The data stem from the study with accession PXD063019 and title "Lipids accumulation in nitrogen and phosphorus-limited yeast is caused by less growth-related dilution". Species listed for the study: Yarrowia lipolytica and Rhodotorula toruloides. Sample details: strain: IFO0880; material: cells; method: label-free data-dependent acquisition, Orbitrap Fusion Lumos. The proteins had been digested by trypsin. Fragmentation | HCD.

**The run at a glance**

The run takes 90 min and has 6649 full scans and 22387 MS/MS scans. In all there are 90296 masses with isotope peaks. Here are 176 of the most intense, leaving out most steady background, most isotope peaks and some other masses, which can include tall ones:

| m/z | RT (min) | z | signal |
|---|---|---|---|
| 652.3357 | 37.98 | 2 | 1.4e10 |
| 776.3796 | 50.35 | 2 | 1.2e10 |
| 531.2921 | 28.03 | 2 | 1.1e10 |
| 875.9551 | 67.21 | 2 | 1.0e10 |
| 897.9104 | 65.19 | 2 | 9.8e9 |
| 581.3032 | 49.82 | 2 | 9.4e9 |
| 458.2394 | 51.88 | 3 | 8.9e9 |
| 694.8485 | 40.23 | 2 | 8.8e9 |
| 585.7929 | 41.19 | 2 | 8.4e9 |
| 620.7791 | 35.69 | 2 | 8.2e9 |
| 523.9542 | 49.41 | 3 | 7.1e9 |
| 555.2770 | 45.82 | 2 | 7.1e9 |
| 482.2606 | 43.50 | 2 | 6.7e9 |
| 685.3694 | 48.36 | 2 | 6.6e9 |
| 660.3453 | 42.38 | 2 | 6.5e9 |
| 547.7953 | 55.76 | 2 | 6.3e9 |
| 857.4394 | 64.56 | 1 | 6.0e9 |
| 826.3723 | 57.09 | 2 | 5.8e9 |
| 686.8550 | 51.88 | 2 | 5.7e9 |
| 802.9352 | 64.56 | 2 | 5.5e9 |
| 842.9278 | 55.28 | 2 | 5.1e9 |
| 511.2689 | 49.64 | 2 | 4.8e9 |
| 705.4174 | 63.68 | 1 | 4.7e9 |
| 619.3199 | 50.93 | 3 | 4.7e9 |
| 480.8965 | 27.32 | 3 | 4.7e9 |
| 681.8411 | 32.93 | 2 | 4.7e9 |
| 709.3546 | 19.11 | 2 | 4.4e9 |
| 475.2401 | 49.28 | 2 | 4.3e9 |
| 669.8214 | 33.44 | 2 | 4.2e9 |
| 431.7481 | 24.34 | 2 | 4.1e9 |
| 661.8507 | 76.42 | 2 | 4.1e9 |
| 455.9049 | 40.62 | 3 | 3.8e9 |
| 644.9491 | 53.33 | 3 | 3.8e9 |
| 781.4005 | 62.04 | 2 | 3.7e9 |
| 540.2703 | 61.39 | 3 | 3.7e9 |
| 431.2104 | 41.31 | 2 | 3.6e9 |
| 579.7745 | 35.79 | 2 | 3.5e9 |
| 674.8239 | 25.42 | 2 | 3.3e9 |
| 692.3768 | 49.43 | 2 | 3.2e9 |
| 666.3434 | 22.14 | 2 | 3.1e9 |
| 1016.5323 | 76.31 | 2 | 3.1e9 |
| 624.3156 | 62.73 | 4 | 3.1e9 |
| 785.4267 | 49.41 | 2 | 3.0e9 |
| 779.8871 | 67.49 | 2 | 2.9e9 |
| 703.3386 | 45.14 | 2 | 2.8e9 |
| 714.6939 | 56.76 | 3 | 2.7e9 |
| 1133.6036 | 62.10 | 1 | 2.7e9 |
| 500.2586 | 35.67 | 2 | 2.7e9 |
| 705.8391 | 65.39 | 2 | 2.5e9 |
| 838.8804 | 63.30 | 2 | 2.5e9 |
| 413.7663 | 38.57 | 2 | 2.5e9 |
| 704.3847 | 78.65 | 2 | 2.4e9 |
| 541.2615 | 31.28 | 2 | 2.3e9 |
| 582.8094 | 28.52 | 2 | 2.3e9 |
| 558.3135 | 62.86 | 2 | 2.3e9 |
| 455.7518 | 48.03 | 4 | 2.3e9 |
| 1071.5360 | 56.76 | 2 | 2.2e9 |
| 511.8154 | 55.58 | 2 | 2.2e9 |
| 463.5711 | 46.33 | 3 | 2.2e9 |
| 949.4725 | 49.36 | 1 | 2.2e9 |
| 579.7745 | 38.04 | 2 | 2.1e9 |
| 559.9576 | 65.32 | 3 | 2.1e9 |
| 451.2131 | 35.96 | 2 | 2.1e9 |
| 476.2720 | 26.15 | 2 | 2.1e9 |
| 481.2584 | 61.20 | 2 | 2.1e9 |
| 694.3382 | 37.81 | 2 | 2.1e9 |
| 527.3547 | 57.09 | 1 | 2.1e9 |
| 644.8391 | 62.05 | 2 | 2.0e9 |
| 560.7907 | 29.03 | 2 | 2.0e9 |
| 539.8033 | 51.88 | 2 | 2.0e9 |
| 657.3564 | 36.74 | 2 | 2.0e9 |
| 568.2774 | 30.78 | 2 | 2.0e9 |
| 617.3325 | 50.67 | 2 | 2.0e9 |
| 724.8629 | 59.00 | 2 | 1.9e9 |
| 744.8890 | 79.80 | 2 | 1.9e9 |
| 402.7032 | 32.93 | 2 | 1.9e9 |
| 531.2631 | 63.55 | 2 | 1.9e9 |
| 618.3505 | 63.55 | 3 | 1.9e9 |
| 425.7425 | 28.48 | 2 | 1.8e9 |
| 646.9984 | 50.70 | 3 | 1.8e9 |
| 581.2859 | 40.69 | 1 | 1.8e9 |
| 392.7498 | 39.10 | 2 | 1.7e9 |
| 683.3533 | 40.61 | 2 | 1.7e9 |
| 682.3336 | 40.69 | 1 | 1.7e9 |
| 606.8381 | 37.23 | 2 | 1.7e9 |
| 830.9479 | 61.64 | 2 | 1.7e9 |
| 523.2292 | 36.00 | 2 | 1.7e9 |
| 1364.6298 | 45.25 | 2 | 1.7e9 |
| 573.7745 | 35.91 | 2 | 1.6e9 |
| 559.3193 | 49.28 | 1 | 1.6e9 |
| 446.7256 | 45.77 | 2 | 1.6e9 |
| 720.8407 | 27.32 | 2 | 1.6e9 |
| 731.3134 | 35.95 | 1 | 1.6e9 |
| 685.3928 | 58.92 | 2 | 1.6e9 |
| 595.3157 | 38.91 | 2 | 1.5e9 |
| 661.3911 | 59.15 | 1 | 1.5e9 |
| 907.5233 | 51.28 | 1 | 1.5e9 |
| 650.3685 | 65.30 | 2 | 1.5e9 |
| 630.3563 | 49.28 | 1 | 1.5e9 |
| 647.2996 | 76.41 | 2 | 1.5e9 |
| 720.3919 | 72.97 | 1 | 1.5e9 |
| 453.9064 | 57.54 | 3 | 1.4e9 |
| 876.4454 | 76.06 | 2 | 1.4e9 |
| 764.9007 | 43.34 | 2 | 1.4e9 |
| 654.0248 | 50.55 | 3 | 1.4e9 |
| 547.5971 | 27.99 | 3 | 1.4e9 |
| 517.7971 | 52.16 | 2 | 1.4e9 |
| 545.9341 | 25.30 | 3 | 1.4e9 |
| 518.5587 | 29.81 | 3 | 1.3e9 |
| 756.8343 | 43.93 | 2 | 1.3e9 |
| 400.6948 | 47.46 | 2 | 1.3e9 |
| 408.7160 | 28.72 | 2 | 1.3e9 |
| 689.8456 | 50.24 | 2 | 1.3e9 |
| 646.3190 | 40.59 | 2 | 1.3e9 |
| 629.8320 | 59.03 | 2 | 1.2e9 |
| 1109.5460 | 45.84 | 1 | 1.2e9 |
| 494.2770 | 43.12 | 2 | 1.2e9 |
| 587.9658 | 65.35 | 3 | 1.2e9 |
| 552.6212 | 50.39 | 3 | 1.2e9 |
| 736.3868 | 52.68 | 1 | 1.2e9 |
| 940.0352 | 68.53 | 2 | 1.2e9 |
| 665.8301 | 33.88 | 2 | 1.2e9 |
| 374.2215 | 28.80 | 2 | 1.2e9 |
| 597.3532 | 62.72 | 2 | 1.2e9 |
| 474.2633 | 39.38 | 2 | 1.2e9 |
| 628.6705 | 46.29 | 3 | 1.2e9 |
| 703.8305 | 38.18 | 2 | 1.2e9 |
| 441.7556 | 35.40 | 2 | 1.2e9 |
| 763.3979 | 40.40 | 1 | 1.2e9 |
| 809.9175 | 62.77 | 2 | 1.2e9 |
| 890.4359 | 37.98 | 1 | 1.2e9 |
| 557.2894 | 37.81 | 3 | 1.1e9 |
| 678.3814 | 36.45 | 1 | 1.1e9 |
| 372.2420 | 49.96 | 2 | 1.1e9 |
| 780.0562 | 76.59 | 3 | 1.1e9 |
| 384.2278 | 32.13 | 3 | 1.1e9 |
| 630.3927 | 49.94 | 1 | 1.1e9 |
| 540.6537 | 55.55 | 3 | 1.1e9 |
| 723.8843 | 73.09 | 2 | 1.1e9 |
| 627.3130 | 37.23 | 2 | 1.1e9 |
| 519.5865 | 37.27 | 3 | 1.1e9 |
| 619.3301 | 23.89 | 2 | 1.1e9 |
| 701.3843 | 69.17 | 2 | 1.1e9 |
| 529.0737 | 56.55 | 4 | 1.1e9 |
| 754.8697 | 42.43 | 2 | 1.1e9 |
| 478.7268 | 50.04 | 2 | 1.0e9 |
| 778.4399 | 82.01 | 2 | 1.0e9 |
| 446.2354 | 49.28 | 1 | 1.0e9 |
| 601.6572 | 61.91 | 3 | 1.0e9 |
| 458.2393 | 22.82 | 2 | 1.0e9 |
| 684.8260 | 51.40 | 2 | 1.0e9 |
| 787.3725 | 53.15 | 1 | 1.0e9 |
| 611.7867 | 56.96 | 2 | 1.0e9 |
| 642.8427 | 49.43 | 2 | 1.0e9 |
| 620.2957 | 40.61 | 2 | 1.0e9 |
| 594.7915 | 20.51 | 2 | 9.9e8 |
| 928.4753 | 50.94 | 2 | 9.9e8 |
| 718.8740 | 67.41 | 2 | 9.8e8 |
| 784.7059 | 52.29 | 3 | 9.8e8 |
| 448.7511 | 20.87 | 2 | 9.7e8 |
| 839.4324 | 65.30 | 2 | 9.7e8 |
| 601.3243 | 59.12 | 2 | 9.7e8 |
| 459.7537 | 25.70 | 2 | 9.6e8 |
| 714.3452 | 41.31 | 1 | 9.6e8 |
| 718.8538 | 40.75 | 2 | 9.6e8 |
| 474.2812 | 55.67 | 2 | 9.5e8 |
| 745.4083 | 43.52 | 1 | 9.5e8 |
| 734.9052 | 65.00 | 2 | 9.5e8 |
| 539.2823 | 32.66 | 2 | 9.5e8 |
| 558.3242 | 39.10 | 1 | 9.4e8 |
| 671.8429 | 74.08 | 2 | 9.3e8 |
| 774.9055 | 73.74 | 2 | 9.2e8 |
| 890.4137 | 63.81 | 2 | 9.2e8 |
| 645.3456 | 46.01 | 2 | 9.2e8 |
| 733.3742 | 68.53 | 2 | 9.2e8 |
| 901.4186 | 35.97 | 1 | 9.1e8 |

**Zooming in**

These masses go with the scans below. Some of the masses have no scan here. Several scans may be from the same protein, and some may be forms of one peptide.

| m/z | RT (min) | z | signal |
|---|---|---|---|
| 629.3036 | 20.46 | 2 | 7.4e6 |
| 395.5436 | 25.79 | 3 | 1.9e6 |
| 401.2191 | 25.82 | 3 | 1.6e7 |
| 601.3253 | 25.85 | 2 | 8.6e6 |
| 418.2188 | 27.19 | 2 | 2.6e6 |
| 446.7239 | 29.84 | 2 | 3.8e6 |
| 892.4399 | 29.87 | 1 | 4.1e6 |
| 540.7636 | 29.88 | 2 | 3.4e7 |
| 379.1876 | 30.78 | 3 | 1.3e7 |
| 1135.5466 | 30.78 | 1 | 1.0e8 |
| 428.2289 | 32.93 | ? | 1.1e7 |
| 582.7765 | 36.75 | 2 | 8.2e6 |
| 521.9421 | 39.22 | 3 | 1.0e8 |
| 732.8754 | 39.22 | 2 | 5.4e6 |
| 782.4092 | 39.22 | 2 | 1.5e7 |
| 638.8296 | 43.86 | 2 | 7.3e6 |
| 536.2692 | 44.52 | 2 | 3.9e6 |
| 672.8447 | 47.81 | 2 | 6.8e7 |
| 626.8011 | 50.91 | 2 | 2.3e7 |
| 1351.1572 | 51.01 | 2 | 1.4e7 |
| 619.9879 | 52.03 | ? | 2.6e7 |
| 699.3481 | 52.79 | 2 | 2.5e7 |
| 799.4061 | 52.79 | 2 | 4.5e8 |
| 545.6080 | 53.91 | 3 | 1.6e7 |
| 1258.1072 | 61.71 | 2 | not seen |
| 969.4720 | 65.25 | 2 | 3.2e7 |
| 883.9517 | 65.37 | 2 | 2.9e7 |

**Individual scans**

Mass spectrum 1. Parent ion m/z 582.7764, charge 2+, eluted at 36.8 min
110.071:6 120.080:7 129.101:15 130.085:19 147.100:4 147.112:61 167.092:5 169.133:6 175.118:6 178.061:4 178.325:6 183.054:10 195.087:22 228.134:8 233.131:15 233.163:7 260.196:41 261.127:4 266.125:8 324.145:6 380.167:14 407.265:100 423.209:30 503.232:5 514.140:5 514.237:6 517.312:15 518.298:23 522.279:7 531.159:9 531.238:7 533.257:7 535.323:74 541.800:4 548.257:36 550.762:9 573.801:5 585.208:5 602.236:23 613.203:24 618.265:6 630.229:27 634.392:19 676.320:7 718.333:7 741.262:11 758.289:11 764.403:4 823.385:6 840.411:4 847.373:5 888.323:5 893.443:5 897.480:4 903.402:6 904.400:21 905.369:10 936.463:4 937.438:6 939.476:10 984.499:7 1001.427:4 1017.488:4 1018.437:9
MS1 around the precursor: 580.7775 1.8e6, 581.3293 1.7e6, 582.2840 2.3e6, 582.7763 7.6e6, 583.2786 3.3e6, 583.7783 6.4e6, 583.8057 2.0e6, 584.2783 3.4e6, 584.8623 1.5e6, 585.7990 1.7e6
Labelled peaks: Imm-H at 110.071, Imm-F at 120.080, y1-18 at 129.101, y1-17 at 130.085, y1 at 147.112, a2 at 167.092, b2 at 195.087, internal-VQ at 228.134, y2 at 260.196, b3 at 266.125, b4 at 380.167, y3 at 407.265, b5-17 at 514.140, y4-18 at 517.312, y4-17 at 518.298, b5 at 531.159, y4 at 535.323, a6 at 602.236, b6-17 at 613.203, b6 at 630.229, y5 at 634.392, b7-17 at 741.262, b7 at 758.289, b8-17 at 888.323, b9-17 at 1001.427, b9 at 1018.437
What it could be:
1) GHANC[+47.9847]VQFIK: 0.90
Source protein: histone deacetylase (AAT19DRAFT_13938, A0A2T0AAC2)

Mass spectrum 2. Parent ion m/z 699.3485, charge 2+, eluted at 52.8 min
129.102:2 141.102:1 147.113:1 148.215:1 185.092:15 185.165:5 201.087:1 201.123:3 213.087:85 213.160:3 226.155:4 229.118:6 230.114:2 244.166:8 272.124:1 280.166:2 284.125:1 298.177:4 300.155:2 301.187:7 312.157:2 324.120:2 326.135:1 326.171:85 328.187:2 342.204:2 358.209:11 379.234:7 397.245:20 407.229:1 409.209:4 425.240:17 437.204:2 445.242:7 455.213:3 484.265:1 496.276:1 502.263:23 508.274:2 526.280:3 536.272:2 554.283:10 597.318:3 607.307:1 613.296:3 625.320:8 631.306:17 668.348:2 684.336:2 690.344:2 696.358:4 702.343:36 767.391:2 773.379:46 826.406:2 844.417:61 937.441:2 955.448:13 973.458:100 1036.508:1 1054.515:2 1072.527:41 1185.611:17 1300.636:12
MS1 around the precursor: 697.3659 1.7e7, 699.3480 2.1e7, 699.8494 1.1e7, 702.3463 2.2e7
Labelled peaks: y1-18 at 129.102, y1 at 147.113, a2 at 185.092, internal-LV-28 at 185.165, internal-EA at 201.087, internal-DL-28 at 201.123, b2 at 213.087, internal-LV at 213.160, y2-18 at 226.155, internal-DL at 229.118, y2 at 244.166, internal-EAA at 272.124, a3 at 298.177, internal-VEA at 300.155, y3 at 301.187, b3 at 326.171, internal-DLV at 328.187, internal-LVE at 342.204, y4 at 358.209, a4 at 397.245, b4-18 at 407.229, b4 at 425.240, y5 at 445.242, y6 at 502.263, b5-18 at 536.272, b5 at 554.283, b6-18 at 607.307, y7-18 at 613.296, b6 at 625.320, y7 at 631.306, y8-18 at 684.336, precursor-18^2 at 690.344, b7 at 696.358, y8 at 702.343, b8 at 767.391, y9 at 773.379, y10-18 at 826.406, y10 at 844.417, y11-18 at 955.448, y11 at 973.458, y12-18 at 1054.515, y12 at 1072.527, y13 at 1185.611, y14 at 1300.636
What it could be:
1) PDLVEAAAEGSGGPK: 0.99
Source protein: histone deacetylase (AAT19DRAFT_13938, A0A2T0AAC2)

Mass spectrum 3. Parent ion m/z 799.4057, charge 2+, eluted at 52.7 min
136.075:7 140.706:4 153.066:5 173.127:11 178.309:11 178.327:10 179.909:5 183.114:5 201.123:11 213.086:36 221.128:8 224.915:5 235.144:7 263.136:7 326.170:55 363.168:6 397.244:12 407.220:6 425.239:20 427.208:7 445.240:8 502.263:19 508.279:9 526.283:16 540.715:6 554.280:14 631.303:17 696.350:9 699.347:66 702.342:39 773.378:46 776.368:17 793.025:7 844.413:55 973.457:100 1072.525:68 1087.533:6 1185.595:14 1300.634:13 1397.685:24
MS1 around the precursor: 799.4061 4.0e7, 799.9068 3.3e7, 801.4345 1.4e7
Against scan 2, the neutral mass is about 200.11 Da heavier. The two peak together, so the shorter may have broken off the longer in the ion source. Recurring here: that scan's y6, y7, y8, y9, y10, y11, y12 and y14. Moved by the same mass: scan 2's b3 to 526.283 (b5 here).
Labelled peaks: a2 at 173.127, b2-18 at 183.114, b2 at 201.123, internal-PD at 213.086, internal-PDL at 326.170, internal-PDLV at 425.239, y5 at 445.240, y6 at 502.263, b5-18 at 508.279, b5 at 526.283, internal-PDLVE at 554.280, y7 at 631.303, y15^2 at 699.347, y8 at 702.342, y9 at 773.378, y10 at 844.413, y11 at 973.457, y12 at 1072.525, y14 at 1300.634, y15 at 1397.685
What it could be:
1) VTPDLVEAAAEGSGGPK: 0.99
Source protein: histone deacetylase (AAT19DRAFT_13938, A0A2T0AAC2)

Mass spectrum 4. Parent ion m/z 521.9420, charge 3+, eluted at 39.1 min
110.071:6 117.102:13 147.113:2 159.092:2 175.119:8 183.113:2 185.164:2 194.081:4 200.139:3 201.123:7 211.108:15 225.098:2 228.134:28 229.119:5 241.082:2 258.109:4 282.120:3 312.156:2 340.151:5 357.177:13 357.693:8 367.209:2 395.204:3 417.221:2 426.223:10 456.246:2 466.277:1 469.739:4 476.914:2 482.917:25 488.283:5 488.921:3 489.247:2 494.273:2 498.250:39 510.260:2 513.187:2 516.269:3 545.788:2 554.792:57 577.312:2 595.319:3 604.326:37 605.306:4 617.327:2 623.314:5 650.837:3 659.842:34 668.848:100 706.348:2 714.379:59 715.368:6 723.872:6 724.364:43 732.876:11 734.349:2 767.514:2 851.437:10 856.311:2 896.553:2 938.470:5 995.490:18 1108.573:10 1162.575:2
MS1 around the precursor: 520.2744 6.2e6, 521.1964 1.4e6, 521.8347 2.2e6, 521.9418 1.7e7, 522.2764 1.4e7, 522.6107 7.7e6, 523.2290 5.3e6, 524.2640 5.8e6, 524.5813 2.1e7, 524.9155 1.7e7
Labelled peaks: Imm-H at 110.071, y1 at 175.119, a2 at 200.139, internal-EV-28 at 201.123, b2-17 at 211.108, internal-SH at 225.098, b2 at 228.134, internal-EV at 229.119, internal-QE at 258.109, internal-GSH at 282.120, b3-17 at 340.151, b3 at 357.177, y6^2 at 357.693, internal-LGSH at 395.204, y7-18^2 at 417.221, y7^2 at 426.223, b4 at 456.246, y8^2 at 469.739, y4 at 488.283, y13^3 at 488.921, y9-18^2 at 489.247, y9^2 at 498.250, precursor-17^3 at 516.269, y10-18^2 at 545.788, y10^2 at 554.792, y11-18^2 at 595.319, y11^2 at 604.326, y5 at 617.327, y12-18^2 at 659.842, y12^2 at 668.848, y6 at 714.379, y13-18^2 at 723.872, y13-17^2 at 724.364, y13^2 at 732.876, y7 at 851.437, y8 at 938.470, y9 at 995.490, y10 at 1108.573
What it could be:
1) VQEVLGSHPEALER: 0.99
Source protein: Glutathione synthetase (AAT19DRAFT_9929, A0A2T0A1D6)

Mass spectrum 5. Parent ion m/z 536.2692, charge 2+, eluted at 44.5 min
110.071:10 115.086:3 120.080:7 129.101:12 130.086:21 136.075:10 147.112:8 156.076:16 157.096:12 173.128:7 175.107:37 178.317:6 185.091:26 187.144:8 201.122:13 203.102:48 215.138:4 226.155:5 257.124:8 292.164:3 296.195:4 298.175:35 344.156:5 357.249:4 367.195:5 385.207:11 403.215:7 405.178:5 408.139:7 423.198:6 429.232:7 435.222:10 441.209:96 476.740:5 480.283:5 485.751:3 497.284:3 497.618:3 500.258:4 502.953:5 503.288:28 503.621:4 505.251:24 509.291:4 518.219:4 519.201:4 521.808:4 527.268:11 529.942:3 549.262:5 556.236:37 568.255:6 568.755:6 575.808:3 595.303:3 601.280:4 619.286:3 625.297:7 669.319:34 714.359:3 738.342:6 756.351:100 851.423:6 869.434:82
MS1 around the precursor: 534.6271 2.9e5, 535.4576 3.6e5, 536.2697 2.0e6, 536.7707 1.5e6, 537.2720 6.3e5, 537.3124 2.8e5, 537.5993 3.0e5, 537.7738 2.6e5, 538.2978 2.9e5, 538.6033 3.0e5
Labelled peaks: Imm-H at 110.071, y1 at 156.076, internal-LS-28 at 173.128, a2 at 175.107, b2-18 at 185.091, internal-TL-28 at 187.144, internal-LS at 201.122, b2 at 203.102, internal-TL at 215.138, y2 at 257.124, b3-18 at 298.175, y3 at 344.156, b4-18 at 385.207, b4 at 403.215, y4-18 at 423.198, internal-LSLD at 429.232, y8^2 at 435.222, y4 at 441.209, y9-18^2 at 476.740, precursor-18^2 at 527.268, y5 at 556.236, y6 at 669.319, y7-18 at 738.342, y7 at 756.351, y8-18 at 851.423, y8 at 869.434
What it could be:
1) TTLSLDPSTH: 0.99
Source protein: Glutathione synthetase (AAT19DRAFT_9929, A0A2T0A1D6)

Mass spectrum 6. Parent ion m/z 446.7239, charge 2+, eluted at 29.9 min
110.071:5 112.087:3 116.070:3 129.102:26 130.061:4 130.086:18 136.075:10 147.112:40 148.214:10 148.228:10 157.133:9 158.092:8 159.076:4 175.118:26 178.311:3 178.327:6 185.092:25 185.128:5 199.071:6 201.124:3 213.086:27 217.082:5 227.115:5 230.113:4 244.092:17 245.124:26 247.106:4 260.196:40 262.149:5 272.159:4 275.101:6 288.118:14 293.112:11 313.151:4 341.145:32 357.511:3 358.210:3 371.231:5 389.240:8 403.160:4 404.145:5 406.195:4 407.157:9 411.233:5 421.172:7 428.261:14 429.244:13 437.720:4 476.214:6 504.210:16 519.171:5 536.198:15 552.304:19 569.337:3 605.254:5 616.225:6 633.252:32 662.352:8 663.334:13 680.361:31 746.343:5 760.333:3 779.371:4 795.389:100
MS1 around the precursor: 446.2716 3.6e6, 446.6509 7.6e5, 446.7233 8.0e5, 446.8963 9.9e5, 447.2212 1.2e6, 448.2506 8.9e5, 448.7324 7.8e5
Labelled peaks: y1-18 at 129.102, y1-17 at 130.086, Imm-Y at 136.075, y1 at 147.112, a2 at 185.092, b2 at 213.086, internal-DQ at 244.092, y2 at 260.196, internal-YE-18 at 275.101, internal-YE at 293.112, a3 at 313.151, b3 at 341.145, y3-18 at 371.231, y3 at 389.240, internal-QYE-18 at 403.160, internal-YEI at 406.195, internal-DQY at 407.157, internal-QYE at 421.172, precursor-18^2 at 437.720, a4 at 476.214, b4 at 504.210, internal-DQYE at 536.198, y4 at 552.304, a5 at 605.254, b5-17 at 616.225, b5 at 633.252, y5-18 at 662.352, y5-17 at 663.334, y5 at 680.361, b6 at 746.343, y6 at 795.389
What it could be:
1) PDQYEIK: 0.99
Source protein: Glutathione synthetase (AAT19DRAFT_9929, A0A2T0A1D6)

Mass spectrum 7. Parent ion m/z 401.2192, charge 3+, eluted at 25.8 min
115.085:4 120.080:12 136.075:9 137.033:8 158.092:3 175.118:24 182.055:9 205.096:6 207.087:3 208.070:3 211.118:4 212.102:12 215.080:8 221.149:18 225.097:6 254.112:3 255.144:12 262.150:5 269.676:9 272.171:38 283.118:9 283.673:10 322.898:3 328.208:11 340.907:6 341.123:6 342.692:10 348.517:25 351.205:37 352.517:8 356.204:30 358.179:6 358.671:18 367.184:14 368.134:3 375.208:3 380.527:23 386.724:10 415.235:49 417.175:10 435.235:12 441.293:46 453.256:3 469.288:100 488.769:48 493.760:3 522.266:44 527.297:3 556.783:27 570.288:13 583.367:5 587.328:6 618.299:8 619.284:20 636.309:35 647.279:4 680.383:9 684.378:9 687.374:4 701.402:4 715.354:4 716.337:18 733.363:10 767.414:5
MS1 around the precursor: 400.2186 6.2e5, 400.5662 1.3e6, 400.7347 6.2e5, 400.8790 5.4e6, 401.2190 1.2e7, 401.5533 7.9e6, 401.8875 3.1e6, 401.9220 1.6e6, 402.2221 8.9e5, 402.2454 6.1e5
Labelled peaks: Imm-Y at 136.075, y1-17 at 158.092, y1 at 175.118, b2-17 at 211.118, internal-PN at 212.102, y2-17 at 255.144, y2 at 272.171, b6^2 at 283.673, a4 at 328.208, b4 at 356.204, y6-18^2 at 358.179, y6-17^2 at 358.671, y6^2 at 367.184, b8-18^2 at 375.208, y3 at 435.235, a5 at 441.293, b5 at 469.288, y4 at 522.266, y5-18 at 618.299, y5-17 at 619.284, y5 at 636.309, b7 at 680.383, y6-18 at 715.354, y6-17 at 716.337, y6 at 733.363, b8 at 767.414
What it could be:
1) ARGALPNSYPR: 0.99
Source protein: a variant or close relative of Homoserine kinase (RHTO0S_04e05952g, A0A061AVZ6)

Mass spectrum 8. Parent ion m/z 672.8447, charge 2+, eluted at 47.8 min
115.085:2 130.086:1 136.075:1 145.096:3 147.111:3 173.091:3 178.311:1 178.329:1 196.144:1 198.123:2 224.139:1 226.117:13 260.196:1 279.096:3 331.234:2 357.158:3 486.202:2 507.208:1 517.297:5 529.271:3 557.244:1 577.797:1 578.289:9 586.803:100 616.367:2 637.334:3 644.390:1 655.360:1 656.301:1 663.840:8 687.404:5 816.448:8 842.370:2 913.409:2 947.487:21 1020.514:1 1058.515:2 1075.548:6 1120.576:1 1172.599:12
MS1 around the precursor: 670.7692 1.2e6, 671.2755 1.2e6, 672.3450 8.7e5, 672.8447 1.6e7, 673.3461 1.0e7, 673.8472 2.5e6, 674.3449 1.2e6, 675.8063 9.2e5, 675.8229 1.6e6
Labelled peaks: y1-17 at 130.086, a2 at 145.096, y1 at 147.111, b2 at 173.091, internal-PQ-28 at 198.123, internal-PQ at 226.117, y2 at 260.196, y3 at 331.234, internal-PQM at 357.158, internal-PQME at 486.202, y5 at 517.297, y10-18^2 at 529.271, y11-18^2 at 577.797, y11-17^2 at 578.289, y11^2 at 586.803, y6 at 616.367, precursor-18^2 at 663.840, y7 at 687.404, y8 at 816.448, y9 at 947.487, y10-17 at 1058.515, y10 at 1075.548, y11 at 1172.599
What it could be:
1) ATPQMEAVGEAIK: 0.99
Source protein: Homoserine kinase (RHTO0S_04e05952g, A0A061AVZ6)

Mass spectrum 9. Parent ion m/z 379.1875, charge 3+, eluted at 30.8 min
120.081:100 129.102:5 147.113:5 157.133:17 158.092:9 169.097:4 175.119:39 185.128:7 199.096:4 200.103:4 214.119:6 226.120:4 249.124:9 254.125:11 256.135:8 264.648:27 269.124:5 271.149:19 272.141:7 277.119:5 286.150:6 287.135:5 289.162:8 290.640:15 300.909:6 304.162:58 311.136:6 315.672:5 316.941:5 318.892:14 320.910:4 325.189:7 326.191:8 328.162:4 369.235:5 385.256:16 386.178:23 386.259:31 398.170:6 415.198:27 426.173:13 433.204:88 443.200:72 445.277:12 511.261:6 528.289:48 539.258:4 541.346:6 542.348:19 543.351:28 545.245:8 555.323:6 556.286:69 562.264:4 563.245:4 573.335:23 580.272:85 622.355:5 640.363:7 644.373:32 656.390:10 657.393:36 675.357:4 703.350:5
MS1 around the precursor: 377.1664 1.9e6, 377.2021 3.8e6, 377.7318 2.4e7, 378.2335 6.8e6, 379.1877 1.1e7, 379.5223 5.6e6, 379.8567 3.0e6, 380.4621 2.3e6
Labelled peaks: Imm-F at 120.081, y1-17 at 158.092, y1 at 175.119, internal-FE-28 at 249.124, b2-17 at 254.125, b2 at 271.149, internal-FE at 277.119, y2-18 at 286.150, y2-17 at 287.135, y4^2 at 290.640, y2 at 304.162, b3 at 386.178, y3-18 at 415.198, b4-17 at 426.173, y3 at 433.204, b4 at 443.200, y8^2 at 511.261, a5 at 528.289, b5-17 at 539.258, b5 at 556.286, y4-18 at 562.264, y4-17 at 563.245, y4 at 580.272, a6 at 675.357, b6 at 703.350
What it could be:
1) NRDGLFEER: 0.99
Source protein: Nuclear segregation protein Bfr1 (FGENESH: predicted gene_11.119, A0A0K3CM39)

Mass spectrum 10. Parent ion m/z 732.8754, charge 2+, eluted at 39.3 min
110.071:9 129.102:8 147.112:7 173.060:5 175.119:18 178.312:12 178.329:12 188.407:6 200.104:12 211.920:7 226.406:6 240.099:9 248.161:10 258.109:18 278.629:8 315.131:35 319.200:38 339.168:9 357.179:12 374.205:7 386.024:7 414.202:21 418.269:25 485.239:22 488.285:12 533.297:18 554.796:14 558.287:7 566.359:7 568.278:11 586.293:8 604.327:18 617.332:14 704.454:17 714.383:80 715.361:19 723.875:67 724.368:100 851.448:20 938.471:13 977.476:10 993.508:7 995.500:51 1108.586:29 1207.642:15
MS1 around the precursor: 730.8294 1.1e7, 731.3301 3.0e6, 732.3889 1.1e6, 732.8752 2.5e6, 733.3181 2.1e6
Relative to scan 4, this peptide measures about 99.07 Da lighter. The two peak together, so the shorter may have broken off the longer in the ion source. Recurring here: scan 4's y5, y6, y7, y8, y9, y10, y10^2 and y11^2. Shifted by that mass: scan 4's b3 to 258.109 (b2 here), b4 to 357.179 (b3 here).
Labelled peaks: Imm-H at 110.071, y1 at 175.119, b2-18 at 240.099, b2 at 258.109, b3-18 at 339.168, b3 at 357.179, y4 at 488.285, y10^2 at 554.796, y11^2 at 604.327, y5 at 617.332, y6 at 714.383, precursor-18^2 at 723.875, precursor-17^2 at 724.368, y7 at 851.448, y8 at 938.471, b9 at 977.476, y9 at 995.500, y10 at 1108.586, y11 at 1207.642
What it could be:
1) QEVLGSHPEALER: 0.99
Source protein: Glutathione synthetase (AAT19DRAFT_9929, A0A2T0A1D6)

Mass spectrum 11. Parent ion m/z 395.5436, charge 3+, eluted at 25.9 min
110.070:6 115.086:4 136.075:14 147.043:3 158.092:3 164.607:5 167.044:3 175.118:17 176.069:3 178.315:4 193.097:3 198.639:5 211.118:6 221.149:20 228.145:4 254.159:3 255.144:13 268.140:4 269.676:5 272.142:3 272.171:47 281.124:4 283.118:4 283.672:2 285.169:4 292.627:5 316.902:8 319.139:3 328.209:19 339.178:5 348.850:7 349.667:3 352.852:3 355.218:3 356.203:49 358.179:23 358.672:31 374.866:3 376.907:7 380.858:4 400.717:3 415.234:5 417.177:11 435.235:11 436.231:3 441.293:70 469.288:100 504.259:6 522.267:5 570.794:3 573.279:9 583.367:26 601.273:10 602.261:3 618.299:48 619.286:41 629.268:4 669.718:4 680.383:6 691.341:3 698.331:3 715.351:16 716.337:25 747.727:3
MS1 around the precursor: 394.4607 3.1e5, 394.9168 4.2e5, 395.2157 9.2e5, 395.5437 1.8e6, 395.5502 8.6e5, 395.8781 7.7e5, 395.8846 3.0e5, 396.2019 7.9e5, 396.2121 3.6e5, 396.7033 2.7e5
Labelled peaks: Imm-Y at 136.075, y1-17 at 158.092, y1 at 175.118, b2-17 at 211.118, b2 at 228.145, y2-18 at 254.159, y2-17 at 255.144, b3-17 at 268.140, y2 at 272.171, b6^2 at 283.672, b3 at 285.169, a4 at 328.209, b4-17 at 339.178, y6-18^2 at 349.667, b4 at 356.203, y6^2 at 358.672, y3 at 435.235, a5 at 441.293, b5 at 469.288, y4-18 at 504.259, y4 at 522.267, y5-18 at 601.273, y5-17 at 602.261, y5 at 619.286, y6-18 at 698.331, y6 at 716.337
What it could be:
1) ARGALPD[-18.0106]SYPR: 0.80
2) ARGALPDS[-18.0106]YPR: 0.10
Source protein: Homoserine kinase (RHTO0S_04e05952g, A0A061AVZ6)

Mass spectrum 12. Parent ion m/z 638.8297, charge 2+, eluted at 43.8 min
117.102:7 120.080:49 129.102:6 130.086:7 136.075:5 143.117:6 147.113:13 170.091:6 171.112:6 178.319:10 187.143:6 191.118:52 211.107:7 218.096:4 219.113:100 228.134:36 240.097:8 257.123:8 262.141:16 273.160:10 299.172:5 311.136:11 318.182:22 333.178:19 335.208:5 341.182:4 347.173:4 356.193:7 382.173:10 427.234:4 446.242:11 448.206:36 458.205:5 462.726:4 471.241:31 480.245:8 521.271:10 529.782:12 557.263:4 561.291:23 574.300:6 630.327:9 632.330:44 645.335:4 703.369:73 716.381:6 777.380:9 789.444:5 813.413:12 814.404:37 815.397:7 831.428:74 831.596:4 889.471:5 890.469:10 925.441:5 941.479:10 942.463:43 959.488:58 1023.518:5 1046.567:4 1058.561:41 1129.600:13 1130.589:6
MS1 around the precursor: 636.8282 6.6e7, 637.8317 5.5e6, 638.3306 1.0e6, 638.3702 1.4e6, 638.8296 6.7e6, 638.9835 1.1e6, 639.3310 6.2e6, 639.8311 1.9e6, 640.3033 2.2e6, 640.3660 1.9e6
Labelled peaks: Imm-F at 120.080, y1-18 at 129.102, y1-17 at 130.086, internal-AV-28 at 143.117, y1 at 147.113, internal-AV at 171.112, a2 at 191.118, b2 at 219.113, internal-VQ at 228.134, internal-QQ at 257.123, y2 at 262.141, internal-AVQ at 299.172, b3 at 318.182, y3 at 333.178, internal-VQQ at 356.193, internal-AVQQ at 427.234, b4 at 446.242, y4 at 448.206, y9-18^2 at 471.241, y9^2 at 480.245, y10-17^2 at 521.271, y10^2 at 529.782, b5-17 at 557.263, y5 at 561.291, b5 at 574.300, precursor-17^2 at 630.327, y6 at 632.330, b6 at 645.335, y7 at 703.369, b7 at 716.381, y8-18 at 813.413, y8-17 at 814.404, y8 at 831.428, y9-18 at 941.479, y9-17 at 942.463, y9 at 959.488, y10 at 1058.561, y11 at 1129.600
What it could be:
1) FAVQQAAIDADK: 0.99
Source protein: Nuclear segregation protein Bfr1 (FGENESH: predicted gene_11.119, A0A0K3CM39)

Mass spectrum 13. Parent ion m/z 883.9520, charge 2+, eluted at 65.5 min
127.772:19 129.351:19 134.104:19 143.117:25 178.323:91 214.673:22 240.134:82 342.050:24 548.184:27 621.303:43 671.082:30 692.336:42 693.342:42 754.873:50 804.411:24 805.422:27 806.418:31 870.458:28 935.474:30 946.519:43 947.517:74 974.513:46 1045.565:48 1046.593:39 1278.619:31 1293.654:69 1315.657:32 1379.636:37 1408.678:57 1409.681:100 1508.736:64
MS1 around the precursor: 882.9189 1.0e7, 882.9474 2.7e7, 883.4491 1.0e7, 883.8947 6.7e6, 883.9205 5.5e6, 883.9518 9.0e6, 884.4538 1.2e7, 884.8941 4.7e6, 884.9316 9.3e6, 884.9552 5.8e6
Labelled peaks: -
What it could be: no reliable match

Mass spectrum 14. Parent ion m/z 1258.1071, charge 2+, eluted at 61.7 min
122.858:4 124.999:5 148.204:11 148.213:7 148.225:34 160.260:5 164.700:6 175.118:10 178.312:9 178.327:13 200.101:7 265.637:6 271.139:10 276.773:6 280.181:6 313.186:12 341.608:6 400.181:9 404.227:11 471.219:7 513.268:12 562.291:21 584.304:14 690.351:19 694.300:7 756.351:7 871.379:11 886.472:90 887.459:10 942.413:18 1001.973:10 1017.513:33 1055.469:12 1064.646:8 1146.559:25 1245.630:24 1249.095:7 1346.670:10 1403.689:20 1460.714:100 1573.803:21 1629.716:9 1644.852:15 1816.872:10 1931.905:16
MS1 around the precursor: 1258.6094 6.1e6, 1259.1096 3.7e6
Labelled peaks: y1 at 175.118, b3 at 200.101, b4 at 313.186, y4 at 404.227, b6 at 513.268, y6 at 562.291, b7 at 584.304, y7 at 690.351, b9 at 756.351, b10 at 871.379, y9 at 886.472, b11 at 942.413, y21^2 at 1001.973, y10 at 1017.513, y11 at 1146.559, y12 at 1245.630, precursor-18^2 at 1249.095, y13 at 1346.670, y14 at 1403.689, y15 at 1460.714, y16 at 1573.803, b18 at 1629.716, y17 at 1644.852, y19 at 1816.872, y20 at 1931.905
What it could be:
1) AGAIAEAN[+0.9840]GDAIGGTVEMPVQGTSAAR: 0.98
Source protein: histone deacetylase (AAT19DRAFT_13938, A0A2T0AAC2)

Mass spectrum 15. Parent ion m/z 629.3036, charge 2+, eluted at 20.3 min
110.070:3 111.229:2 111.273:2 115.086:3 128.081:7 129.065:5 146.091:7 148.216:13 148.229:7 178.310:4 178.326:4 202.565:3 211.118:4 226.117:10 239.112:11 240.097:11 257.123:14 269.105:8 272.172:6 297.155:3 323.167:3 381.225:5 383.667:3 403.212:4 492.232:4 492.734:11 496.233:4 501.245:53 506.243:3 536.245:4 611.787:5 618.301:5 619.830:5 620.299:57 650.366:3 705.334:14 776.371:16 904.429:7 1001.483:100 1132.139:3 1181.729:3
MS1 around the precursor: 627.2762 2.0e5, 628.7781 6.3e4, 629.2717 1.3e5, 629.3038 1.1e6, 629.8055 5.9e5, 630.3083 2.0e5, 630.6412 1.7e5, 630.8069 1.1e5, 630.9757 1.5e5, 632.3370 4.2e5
Labelled peaks: internal-QP at 226.117, b2-18 at 239.112, b2-17 at 240.097, b2 at 257.123, y2 at 272.172, internal-PQA at 297.155, y3 at 403.212, y9-17^2 at 492.734, y9^2 at 501.245, b5-17 at 536.245, y5 at 618.301, precursor-18^2 at 620.299, y6 at 705.334, y7 at 776.371, y8 at 904.429, y9 at 1001.483
What it could be:
1) QQPQASSQMPR: 0.99
Source protein: Cell division control protein (AAT19DRAFT_9270, A0A2T0AJP0)

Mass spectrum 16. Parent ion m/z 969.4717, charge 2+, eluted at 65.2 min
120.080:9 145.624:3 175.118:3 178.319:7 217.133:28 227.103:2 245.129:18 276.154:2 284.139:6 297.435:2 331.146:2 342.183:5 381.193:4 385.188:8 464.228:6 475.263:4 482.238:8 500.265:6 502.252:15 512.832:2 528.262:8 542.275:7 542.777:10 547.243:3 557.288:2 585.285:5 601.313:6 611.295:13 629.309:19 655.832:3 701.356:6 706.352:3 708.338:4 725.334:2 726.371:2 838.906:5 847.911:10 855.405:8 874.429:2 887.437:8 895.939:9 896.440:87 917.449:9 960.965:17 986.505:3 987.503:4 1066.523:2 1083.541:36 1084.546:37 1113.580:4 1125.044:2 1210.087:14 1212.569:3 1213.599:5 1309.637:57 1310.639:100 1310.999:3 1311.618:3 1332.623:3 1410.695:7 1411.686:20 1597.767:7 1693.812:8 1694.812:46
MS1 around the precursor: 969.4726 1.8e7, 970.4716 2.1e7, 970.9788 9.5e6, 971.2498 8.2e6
Labelled peaks: Imm-F at 120.080, y1 at 175.118, a2 at 217.133, b2 at 245.129, b3 at 342.183, internal-PPW at 381.193, internal-PWT at 385.188, y4 at 475.263, internal-PPWT at 482.238, a4 at 500.265, b4 at 528.262, y10^2 at 542.275, a5 at 601.313, b5-18 at 611.295, b5 at 629.309, y6 at 701.356, b6-18 at 708.338, b6 at 726.371, y15-17^2 at 838.906, b7 at 855.405, y16-17^2 at 887.437, y16^2 at 895.939, precursor-17^2 at 960.965, y9 at 986.505, y10-17 at 1066.523, y10 at 1083.541, y10 13C at 1084.546, y11 at 1212.569, y12 at 1309.637, y13 at 1410.695, y15 at 1693.812
What it could be:
1) FPPWTPEPPSTPEATQR: 0.99
Source protein: BY PROTMAP: gi|342321617|gb|EGU13550.1| Proteophosphoglycan ppg4 [Rhodotorula glutinis ATCC 204091] (FGENESH: predicted gene_8.97, A0A0K3CMJ6)

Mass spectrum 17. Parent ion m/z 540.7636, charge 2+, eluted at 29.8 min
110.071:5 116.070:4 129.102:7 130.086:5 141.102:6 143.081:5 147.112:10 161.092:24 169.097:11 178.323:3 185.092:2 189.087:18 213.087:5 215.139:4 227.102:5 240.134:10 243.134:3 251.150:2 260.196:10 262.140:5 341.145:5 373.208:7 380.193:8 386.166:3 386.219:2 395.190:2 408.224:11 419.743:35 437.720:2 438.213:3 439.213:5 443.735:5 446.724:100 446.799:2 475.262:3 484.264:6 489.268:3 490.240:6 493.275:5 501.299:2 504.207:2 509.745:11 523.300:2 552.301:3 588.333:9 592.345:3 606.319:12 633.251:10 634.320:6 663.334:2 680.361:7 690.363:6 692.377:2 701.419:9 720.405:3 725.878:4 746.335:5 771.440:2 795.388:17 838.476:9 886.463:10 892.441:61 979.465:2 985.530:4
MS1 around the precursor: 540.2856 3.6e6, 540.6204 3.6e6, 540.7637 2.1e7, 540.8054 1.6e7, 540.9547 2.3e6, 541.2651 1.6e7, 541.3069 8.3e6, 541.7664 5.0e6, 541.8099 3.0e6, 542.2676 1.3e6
Relative to scan 6, this peptide measures about 188.08 Da heavier. Recurring here: scan 6's y1, y2, y4, y5 and y6.
Labelled peaks: y1-18 at 129.102, y1-17 at 130.086, y1 at 147.112, a2 at 161.092, internal-SP at 185.092, b2 at 189.087, internal-PD at 213.087, y2 at 260.196, internal-PDQ at 341.145, y7-18^2 at 437.720, y7-17^2 at 438.213, y7^2 at 446.724, y8^2 at 490.240, internal-PDQY at 504.207, y4 at 552.301, internal-PDQYE at 633.251, y5-17 at 663.334, y5 at 680.361, internal-PDQYEI at 746.335, y6 at 795.388, y7 at 892.441, y8 at 979.465
What it could be:
1) TSPDQYEIK: 0.99
Source protein: Glutathione synthetase (AAT19DRAFT_9929, A0A2T0A1D6)
Another precursor seems to contribute: LEHIVQVDK [z=2] - b2 at 243.134, y2 at 262.140, b3 at 380.193, y4 at 489.268, b4 at 493.275, y5 at 588.333, b5 at 592.345, y6 at 701.419, b6 at 720.405, y7 at 838.476

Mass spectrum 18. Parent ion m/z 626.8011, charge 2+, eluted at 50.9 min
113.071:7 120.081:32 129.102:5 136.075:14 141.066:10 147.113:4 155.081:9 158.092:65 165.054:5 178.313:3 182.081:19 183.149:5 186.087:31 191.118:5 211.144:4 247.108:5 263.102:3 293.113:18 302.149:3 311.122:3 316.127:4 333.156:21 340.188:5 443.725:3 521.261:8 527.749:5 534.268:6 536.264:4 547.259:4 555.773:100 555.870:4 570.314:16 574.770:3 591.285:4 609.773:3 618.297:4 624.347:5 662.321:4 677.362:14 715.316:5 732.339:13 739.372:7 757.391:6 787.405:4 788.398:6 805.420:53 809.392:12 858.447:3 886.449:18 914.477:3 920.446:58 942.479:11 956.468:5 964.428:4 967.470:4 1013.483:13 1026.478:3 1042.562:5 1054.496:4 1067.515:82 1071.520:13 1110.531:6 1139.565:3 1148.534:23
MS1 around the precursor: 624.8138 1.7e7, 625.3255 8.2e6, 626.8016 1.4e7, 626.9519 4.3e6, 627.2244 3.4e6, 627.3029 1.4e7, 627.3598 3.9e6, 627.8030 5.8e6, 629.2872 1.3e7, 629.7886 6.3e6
Labelled peaks: Imm-F at 120.081, Imm-Y at 136.075, a2 at 158.092, y1 at 182.081, internal-PL-28 at 183.149, b2 at 186.087, internal-PL at 211.144, internal-FD at 263.102, y2-18 at 293.113, y2 at 311.122, b3-17 at 316.127, b3 at 333.156, internal-PLE at 340.188, y4 at 521.261, b9-17^2 at 527.749, b9^2 at 536.264, internal-FDQR at 547.259, y5 at 677.362, b6-17 at 715.316, b6 at 732.339, y6-18 at 787.405, y6-17 at 788.398, y6 at 805.420, y7 at 920.446, b8 at 942.479, b9-17 at 1054.496, y8 at 1067.515, b9 at 1071.520
What it could be:
1) NAFDQRPLEY: 0.99
Source protein: Glutathione synthetase (AAT19DRAFT_9929, A0A2T0A1D6)

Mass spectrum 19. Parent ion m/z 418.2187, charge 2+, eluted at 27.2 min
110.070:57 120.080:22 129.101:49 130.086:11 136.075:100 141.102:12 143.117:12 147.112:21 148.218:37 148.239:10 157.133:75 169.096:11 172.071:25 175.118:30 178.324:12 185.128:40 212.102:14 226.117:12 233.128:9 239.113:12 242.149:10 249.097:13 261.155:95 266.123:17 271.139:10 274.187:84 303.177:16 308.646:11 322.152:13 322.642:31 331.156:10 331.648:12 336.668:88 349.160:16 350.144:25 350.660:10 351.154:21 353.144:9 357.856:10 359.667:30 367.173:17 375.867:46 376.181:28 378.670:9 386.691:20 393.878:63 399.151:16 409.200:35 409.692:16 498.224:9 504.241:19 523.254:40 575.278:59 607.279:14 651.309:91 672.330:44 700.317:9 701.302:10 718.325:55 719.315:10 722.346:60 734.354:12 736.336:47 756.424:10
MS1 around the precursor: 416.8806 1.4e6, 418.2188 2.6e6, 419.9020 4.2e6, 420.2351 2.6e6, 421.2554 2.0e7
Labelled peaks: Imm-F at 120.080, y1-18 at 129.101, y1-17 at 130.086, y1 at 147.112, a2 at 157.133, b2 at 185.128, b3 at 242.149, y2 at 261.155, y3 at 376.181, y4 at 523.254, b6 at 575.278, y6 at 651.309, y7 at 722.346
What it could be:
1) LAGAFDNK: 0.99
Source protein: BY PROTMAP: gi|472588248|gb|EMS25720.1| iron permease FTR1 [Rhodosporidium toruloides NP11] (FGENESH: predicted gene_8.134, A0A0K3CHJ9)

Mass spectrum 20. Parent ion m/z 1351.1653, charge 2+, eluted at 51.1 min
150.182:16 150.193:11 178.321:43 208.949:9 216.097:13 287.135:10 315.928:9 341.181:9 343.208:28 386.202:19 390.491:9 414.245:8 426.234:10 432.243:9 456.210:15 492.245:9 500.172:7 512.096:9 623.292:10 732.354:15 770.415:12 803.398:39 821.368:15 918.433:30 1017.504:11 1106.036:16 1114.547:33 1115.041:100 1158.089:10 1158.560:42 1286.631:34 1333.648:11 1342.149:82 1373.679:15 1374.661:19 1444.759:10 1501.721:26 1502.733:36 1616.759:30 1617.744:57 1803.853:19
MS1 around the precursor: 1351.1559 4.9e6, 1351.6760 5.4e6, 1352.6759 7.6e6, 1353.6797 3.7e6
Labelled peaks: b2 at 216.097, b3 at 287.135, y3 at 343.208, b4 at 386.202, y4 at 414.245, internal-PSLGA at 426.234, b5-17 at 456.210, y8 at 732.354, b8 at 770.415, y9 at 803.398, y10 at 918.433, y11 at 1017.504, y25-17^2 at 1106.036, y25^2 at 1114.547, y25^2 13C at 1115.041, y14 at 1286.631, precursor-17^2 at 1342.149, y15 at 1373.679, y17 at 1501.721, y17 13C at 1502.733, y18 at 1616.759
What it could be:
1) QSAVSPSLGASVN[+0.9840]GASPATVDAGSSSAPAR selected as M+1: 0.80
2) QSAVSPSLGASVNGASPATVDAGSSSAPAR selected as M+2: 0.05
Source protein: Cell division control protein (AAT19DRAFT_9270, A0A2T0AJP0)

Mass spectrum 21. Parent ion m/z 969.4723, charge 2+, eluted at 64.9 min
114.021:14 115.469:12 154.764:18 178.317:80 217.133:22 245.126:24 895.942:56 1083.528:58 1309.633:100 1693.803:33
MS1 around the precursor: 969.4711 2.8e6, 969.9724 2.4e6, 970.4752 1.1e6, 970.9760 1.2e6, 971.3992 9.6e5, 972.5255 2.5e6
The same precursor as scan 16 and at about the same time. Recurring here: scan 16's b2, y10, y12, y15 and y16^2.
Labelled peaks: a2 at 217.133, b2 at 245.126, y16^2 at 895.942, y10 at 1083.528, y12 at 1309.633, y15 at 1693.803
What it could be:
1) FPPWTPEPPSTPEATQR: 0.90
Source protein: BY PROTMAP: gi|342321617|gb|EGU13550.1| Proteophosphoglycan ppg4 [Rhodotorula glutinis ATCC 204091] (FGENESH: predicted gene_8.97, A0A0K3CMJ6)

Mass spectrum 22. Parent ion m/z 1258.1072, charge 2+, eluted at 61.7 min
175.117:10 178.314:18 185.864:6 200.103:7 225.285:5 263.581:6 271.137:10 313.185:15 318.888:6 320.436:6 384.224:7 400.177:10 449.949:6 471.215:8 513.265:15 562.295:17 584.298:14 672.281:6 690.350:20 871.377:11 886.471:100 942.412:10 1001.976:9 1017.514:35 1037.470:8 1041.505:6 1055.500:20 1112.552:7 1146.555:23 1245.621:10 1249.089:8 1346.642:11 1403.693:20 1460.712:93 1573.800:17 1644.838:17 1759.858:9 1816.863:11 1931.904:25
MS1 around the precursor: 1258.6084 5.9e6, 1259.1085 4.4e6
Same precursor as scan 14 and at about the same time. The peaks in common include scan 14's y12, y14, y15, y16, y17, y19, y20 and y21^2.
Labelled peaks: y1 at 175.117, b3 at 200.103, b4 at 313.185, b5 at 384.224, b6 at 513.265, y6 at 562.295, b7 at 584.298, y7 at 690.350, b10 at 871.377, y9 at 886.471, b11 at 942.412, y21^2 at 1001.976, y10 at 1017.514, b12 at 1055.500, y11 at 1146.555, y12 at 1245.621, precursor-18^2 at 1249.089, y14 at 1403.693, y15 at 1460.712, y16 at 1573.800, y17 at 1644.838, y18 at 1759.858, y19 at 1816.863, y20 at 1931.904
What it could be:
1) AGAIAEAN[+0.9840]GDAIGGTVEMPVQGTSAAR: 0.98
Source protein: histone deacetylase (AAT19DRAFT_13938, A0A2T0AAC2)

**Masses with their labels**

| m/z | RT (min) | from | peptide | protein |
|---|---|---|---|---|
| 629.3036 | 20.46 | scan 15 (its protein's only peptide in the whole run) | QQPQASSQMPR | Cell division control protein (A0A2T0AJP0) (rests on one peptide) |
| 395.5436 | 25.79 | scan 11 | ARGALPD[-18.0106]SYPR (site uncertain) | Homoserine kinase (A0A061AVZ6) |
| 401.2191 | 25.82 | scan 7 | ARGALPNSYPR | a variant or close relative of Homoserine kinase (A0A061AVZ6) |
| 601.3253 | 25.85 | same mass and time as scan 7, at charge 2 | ARGALPNSYPR | a variant or close relative of Homoserine kinase (A0A061AVZ6) |
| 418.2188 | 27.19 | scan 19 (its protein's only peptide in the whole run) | LAGAFDNK | BY PROTMAP: gi|472588248|gb|EMS25720.1| iron permease FTR1 [Rhodosporidium toruloides NP11] (A0A0K3CHJ9) (rests on one peptide) |
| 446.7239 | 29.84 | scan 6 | PDQYEIK | Glutathione synthetase (A0A2T0A1D6) |
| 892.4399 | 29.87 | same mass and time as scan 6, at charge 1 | PDQYEIK | Glutathione synthetase (A0A2T0A1D6) |
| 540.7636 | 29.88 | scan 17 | TSPDQYEIK | Glutathione synthetase (A0A2T0A1D6) |
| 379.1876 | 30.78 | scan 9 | NRDGLFEER | Nuclear segregation protein Bfr1 (A0A0K3CM39) |
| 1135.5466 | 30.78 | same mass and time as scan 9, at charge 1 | NRDGLFEER | Nuclear segregation protein Bfr1 (A0A0K3CM39) |
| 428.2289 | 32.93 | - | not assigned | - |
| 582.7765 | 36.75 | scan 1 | GHANC[+47.9847]VQFIK | histone deacetylase (A0A2T0AAC2) |
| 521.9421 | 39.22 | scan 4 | VQEVLGSHPEALER | Glutathione synthetase (A0A2T0A1D6) |
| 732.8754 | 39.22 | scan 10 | QEVLGSHPEALER | Glutathione synthetase (A0A2T0A1D6) |
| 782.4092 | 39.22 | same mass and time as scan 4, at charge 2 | VQEVLGSHPEALER | Glutathione synthetase (A0A2T0A1D6) |
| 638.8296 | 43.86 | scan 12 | FAVQQAAIDADK | Nuclear segregation protein Bfr1 (A0A0K3CM39) |
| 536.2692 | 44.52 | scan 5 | TTLSLDPSTH | Glutathione synthetase (A0A2T0A1D6) |
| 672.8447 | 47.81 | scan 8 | ATPQMEAVGEAIK | Homoserine kinase (A0A061AVZ6) |
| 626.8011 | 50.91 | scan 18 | NAFDQRPLEY | Glutathione synthetase (A0A2T0A1D6) |
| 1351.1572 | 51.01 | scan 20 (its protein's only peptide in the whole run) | QSAVSPSLGASVN[+0.9840]GASPATVDAGSSSAPAR selected as M+1 (uncertain) | Cell division control protein (A0A2T0AJP0) (rests on one peptide) |
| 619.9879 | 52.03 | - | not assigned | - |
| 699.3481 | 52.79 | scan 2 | PDLVEAAAEGSGGPK | histone deacetylase (A0A2T0AAC2) |
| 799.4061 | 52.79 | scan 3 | VTPDLVEAAAEGSGGPK | histone deacetylase (A0A2T0AAC2) |
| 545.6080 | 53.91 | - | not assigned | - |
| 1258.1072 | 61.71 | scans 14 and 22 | AGAIAEAN[+0.9840]GDAIGGTVEMPVQGTSAAR | histone deacetylase (A0A2T0AAC2) |
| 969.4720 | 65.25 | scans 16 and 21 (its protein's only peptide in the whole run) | FPPWTPEPPSTPEATQR | BY PROTMAP: gi|342321617|gb|EGU13550.1| Proteophosphoglycan ppg4 [Rhodotorula glutinis ATCC 204091] (A0A0K3CMJ6) (rests on one peptide) |
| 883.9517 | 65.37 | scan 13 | not assigned | - |

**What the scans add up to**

- Scans 1, 2, 3, 14 and 22: 4 peptides of histone deacetylase (AAT19DRAFT_13938, A0A2T0AAC2). These scans cover residues 84-100, 297-306 and 549-575 of its 601 residues.
- Scans 4, 5, 6, 10, 17 and 18: 6 peptides of Glutathione synthetase (AAT19DRAFT_9929, A0A2T0A1D6). These scans cover residues 135-143, 222-231, 251-260 and 326-339 of its 527 residues.
- Scans 7, 8 and 11: 3 peptides of Homoserine kinase (RHTO0S_04e05952g, A0A061AVZ6) or of its close relatives.
- Scans 9 and 12: 2 peptides of Nuclear segregation protein Bfr1 (FGENESH: predicted gene_11.119, A0A0K3CM39). These scans cover residues 200-211 and 253-261 of its 560 residues.
- Scans 15 and 20: 2 peptides of Cell division control protein (AAT19DRAFT_9270, A0A2T0AJP0). These scans cover residues 377-387 and 486-515 of its 1002 residues.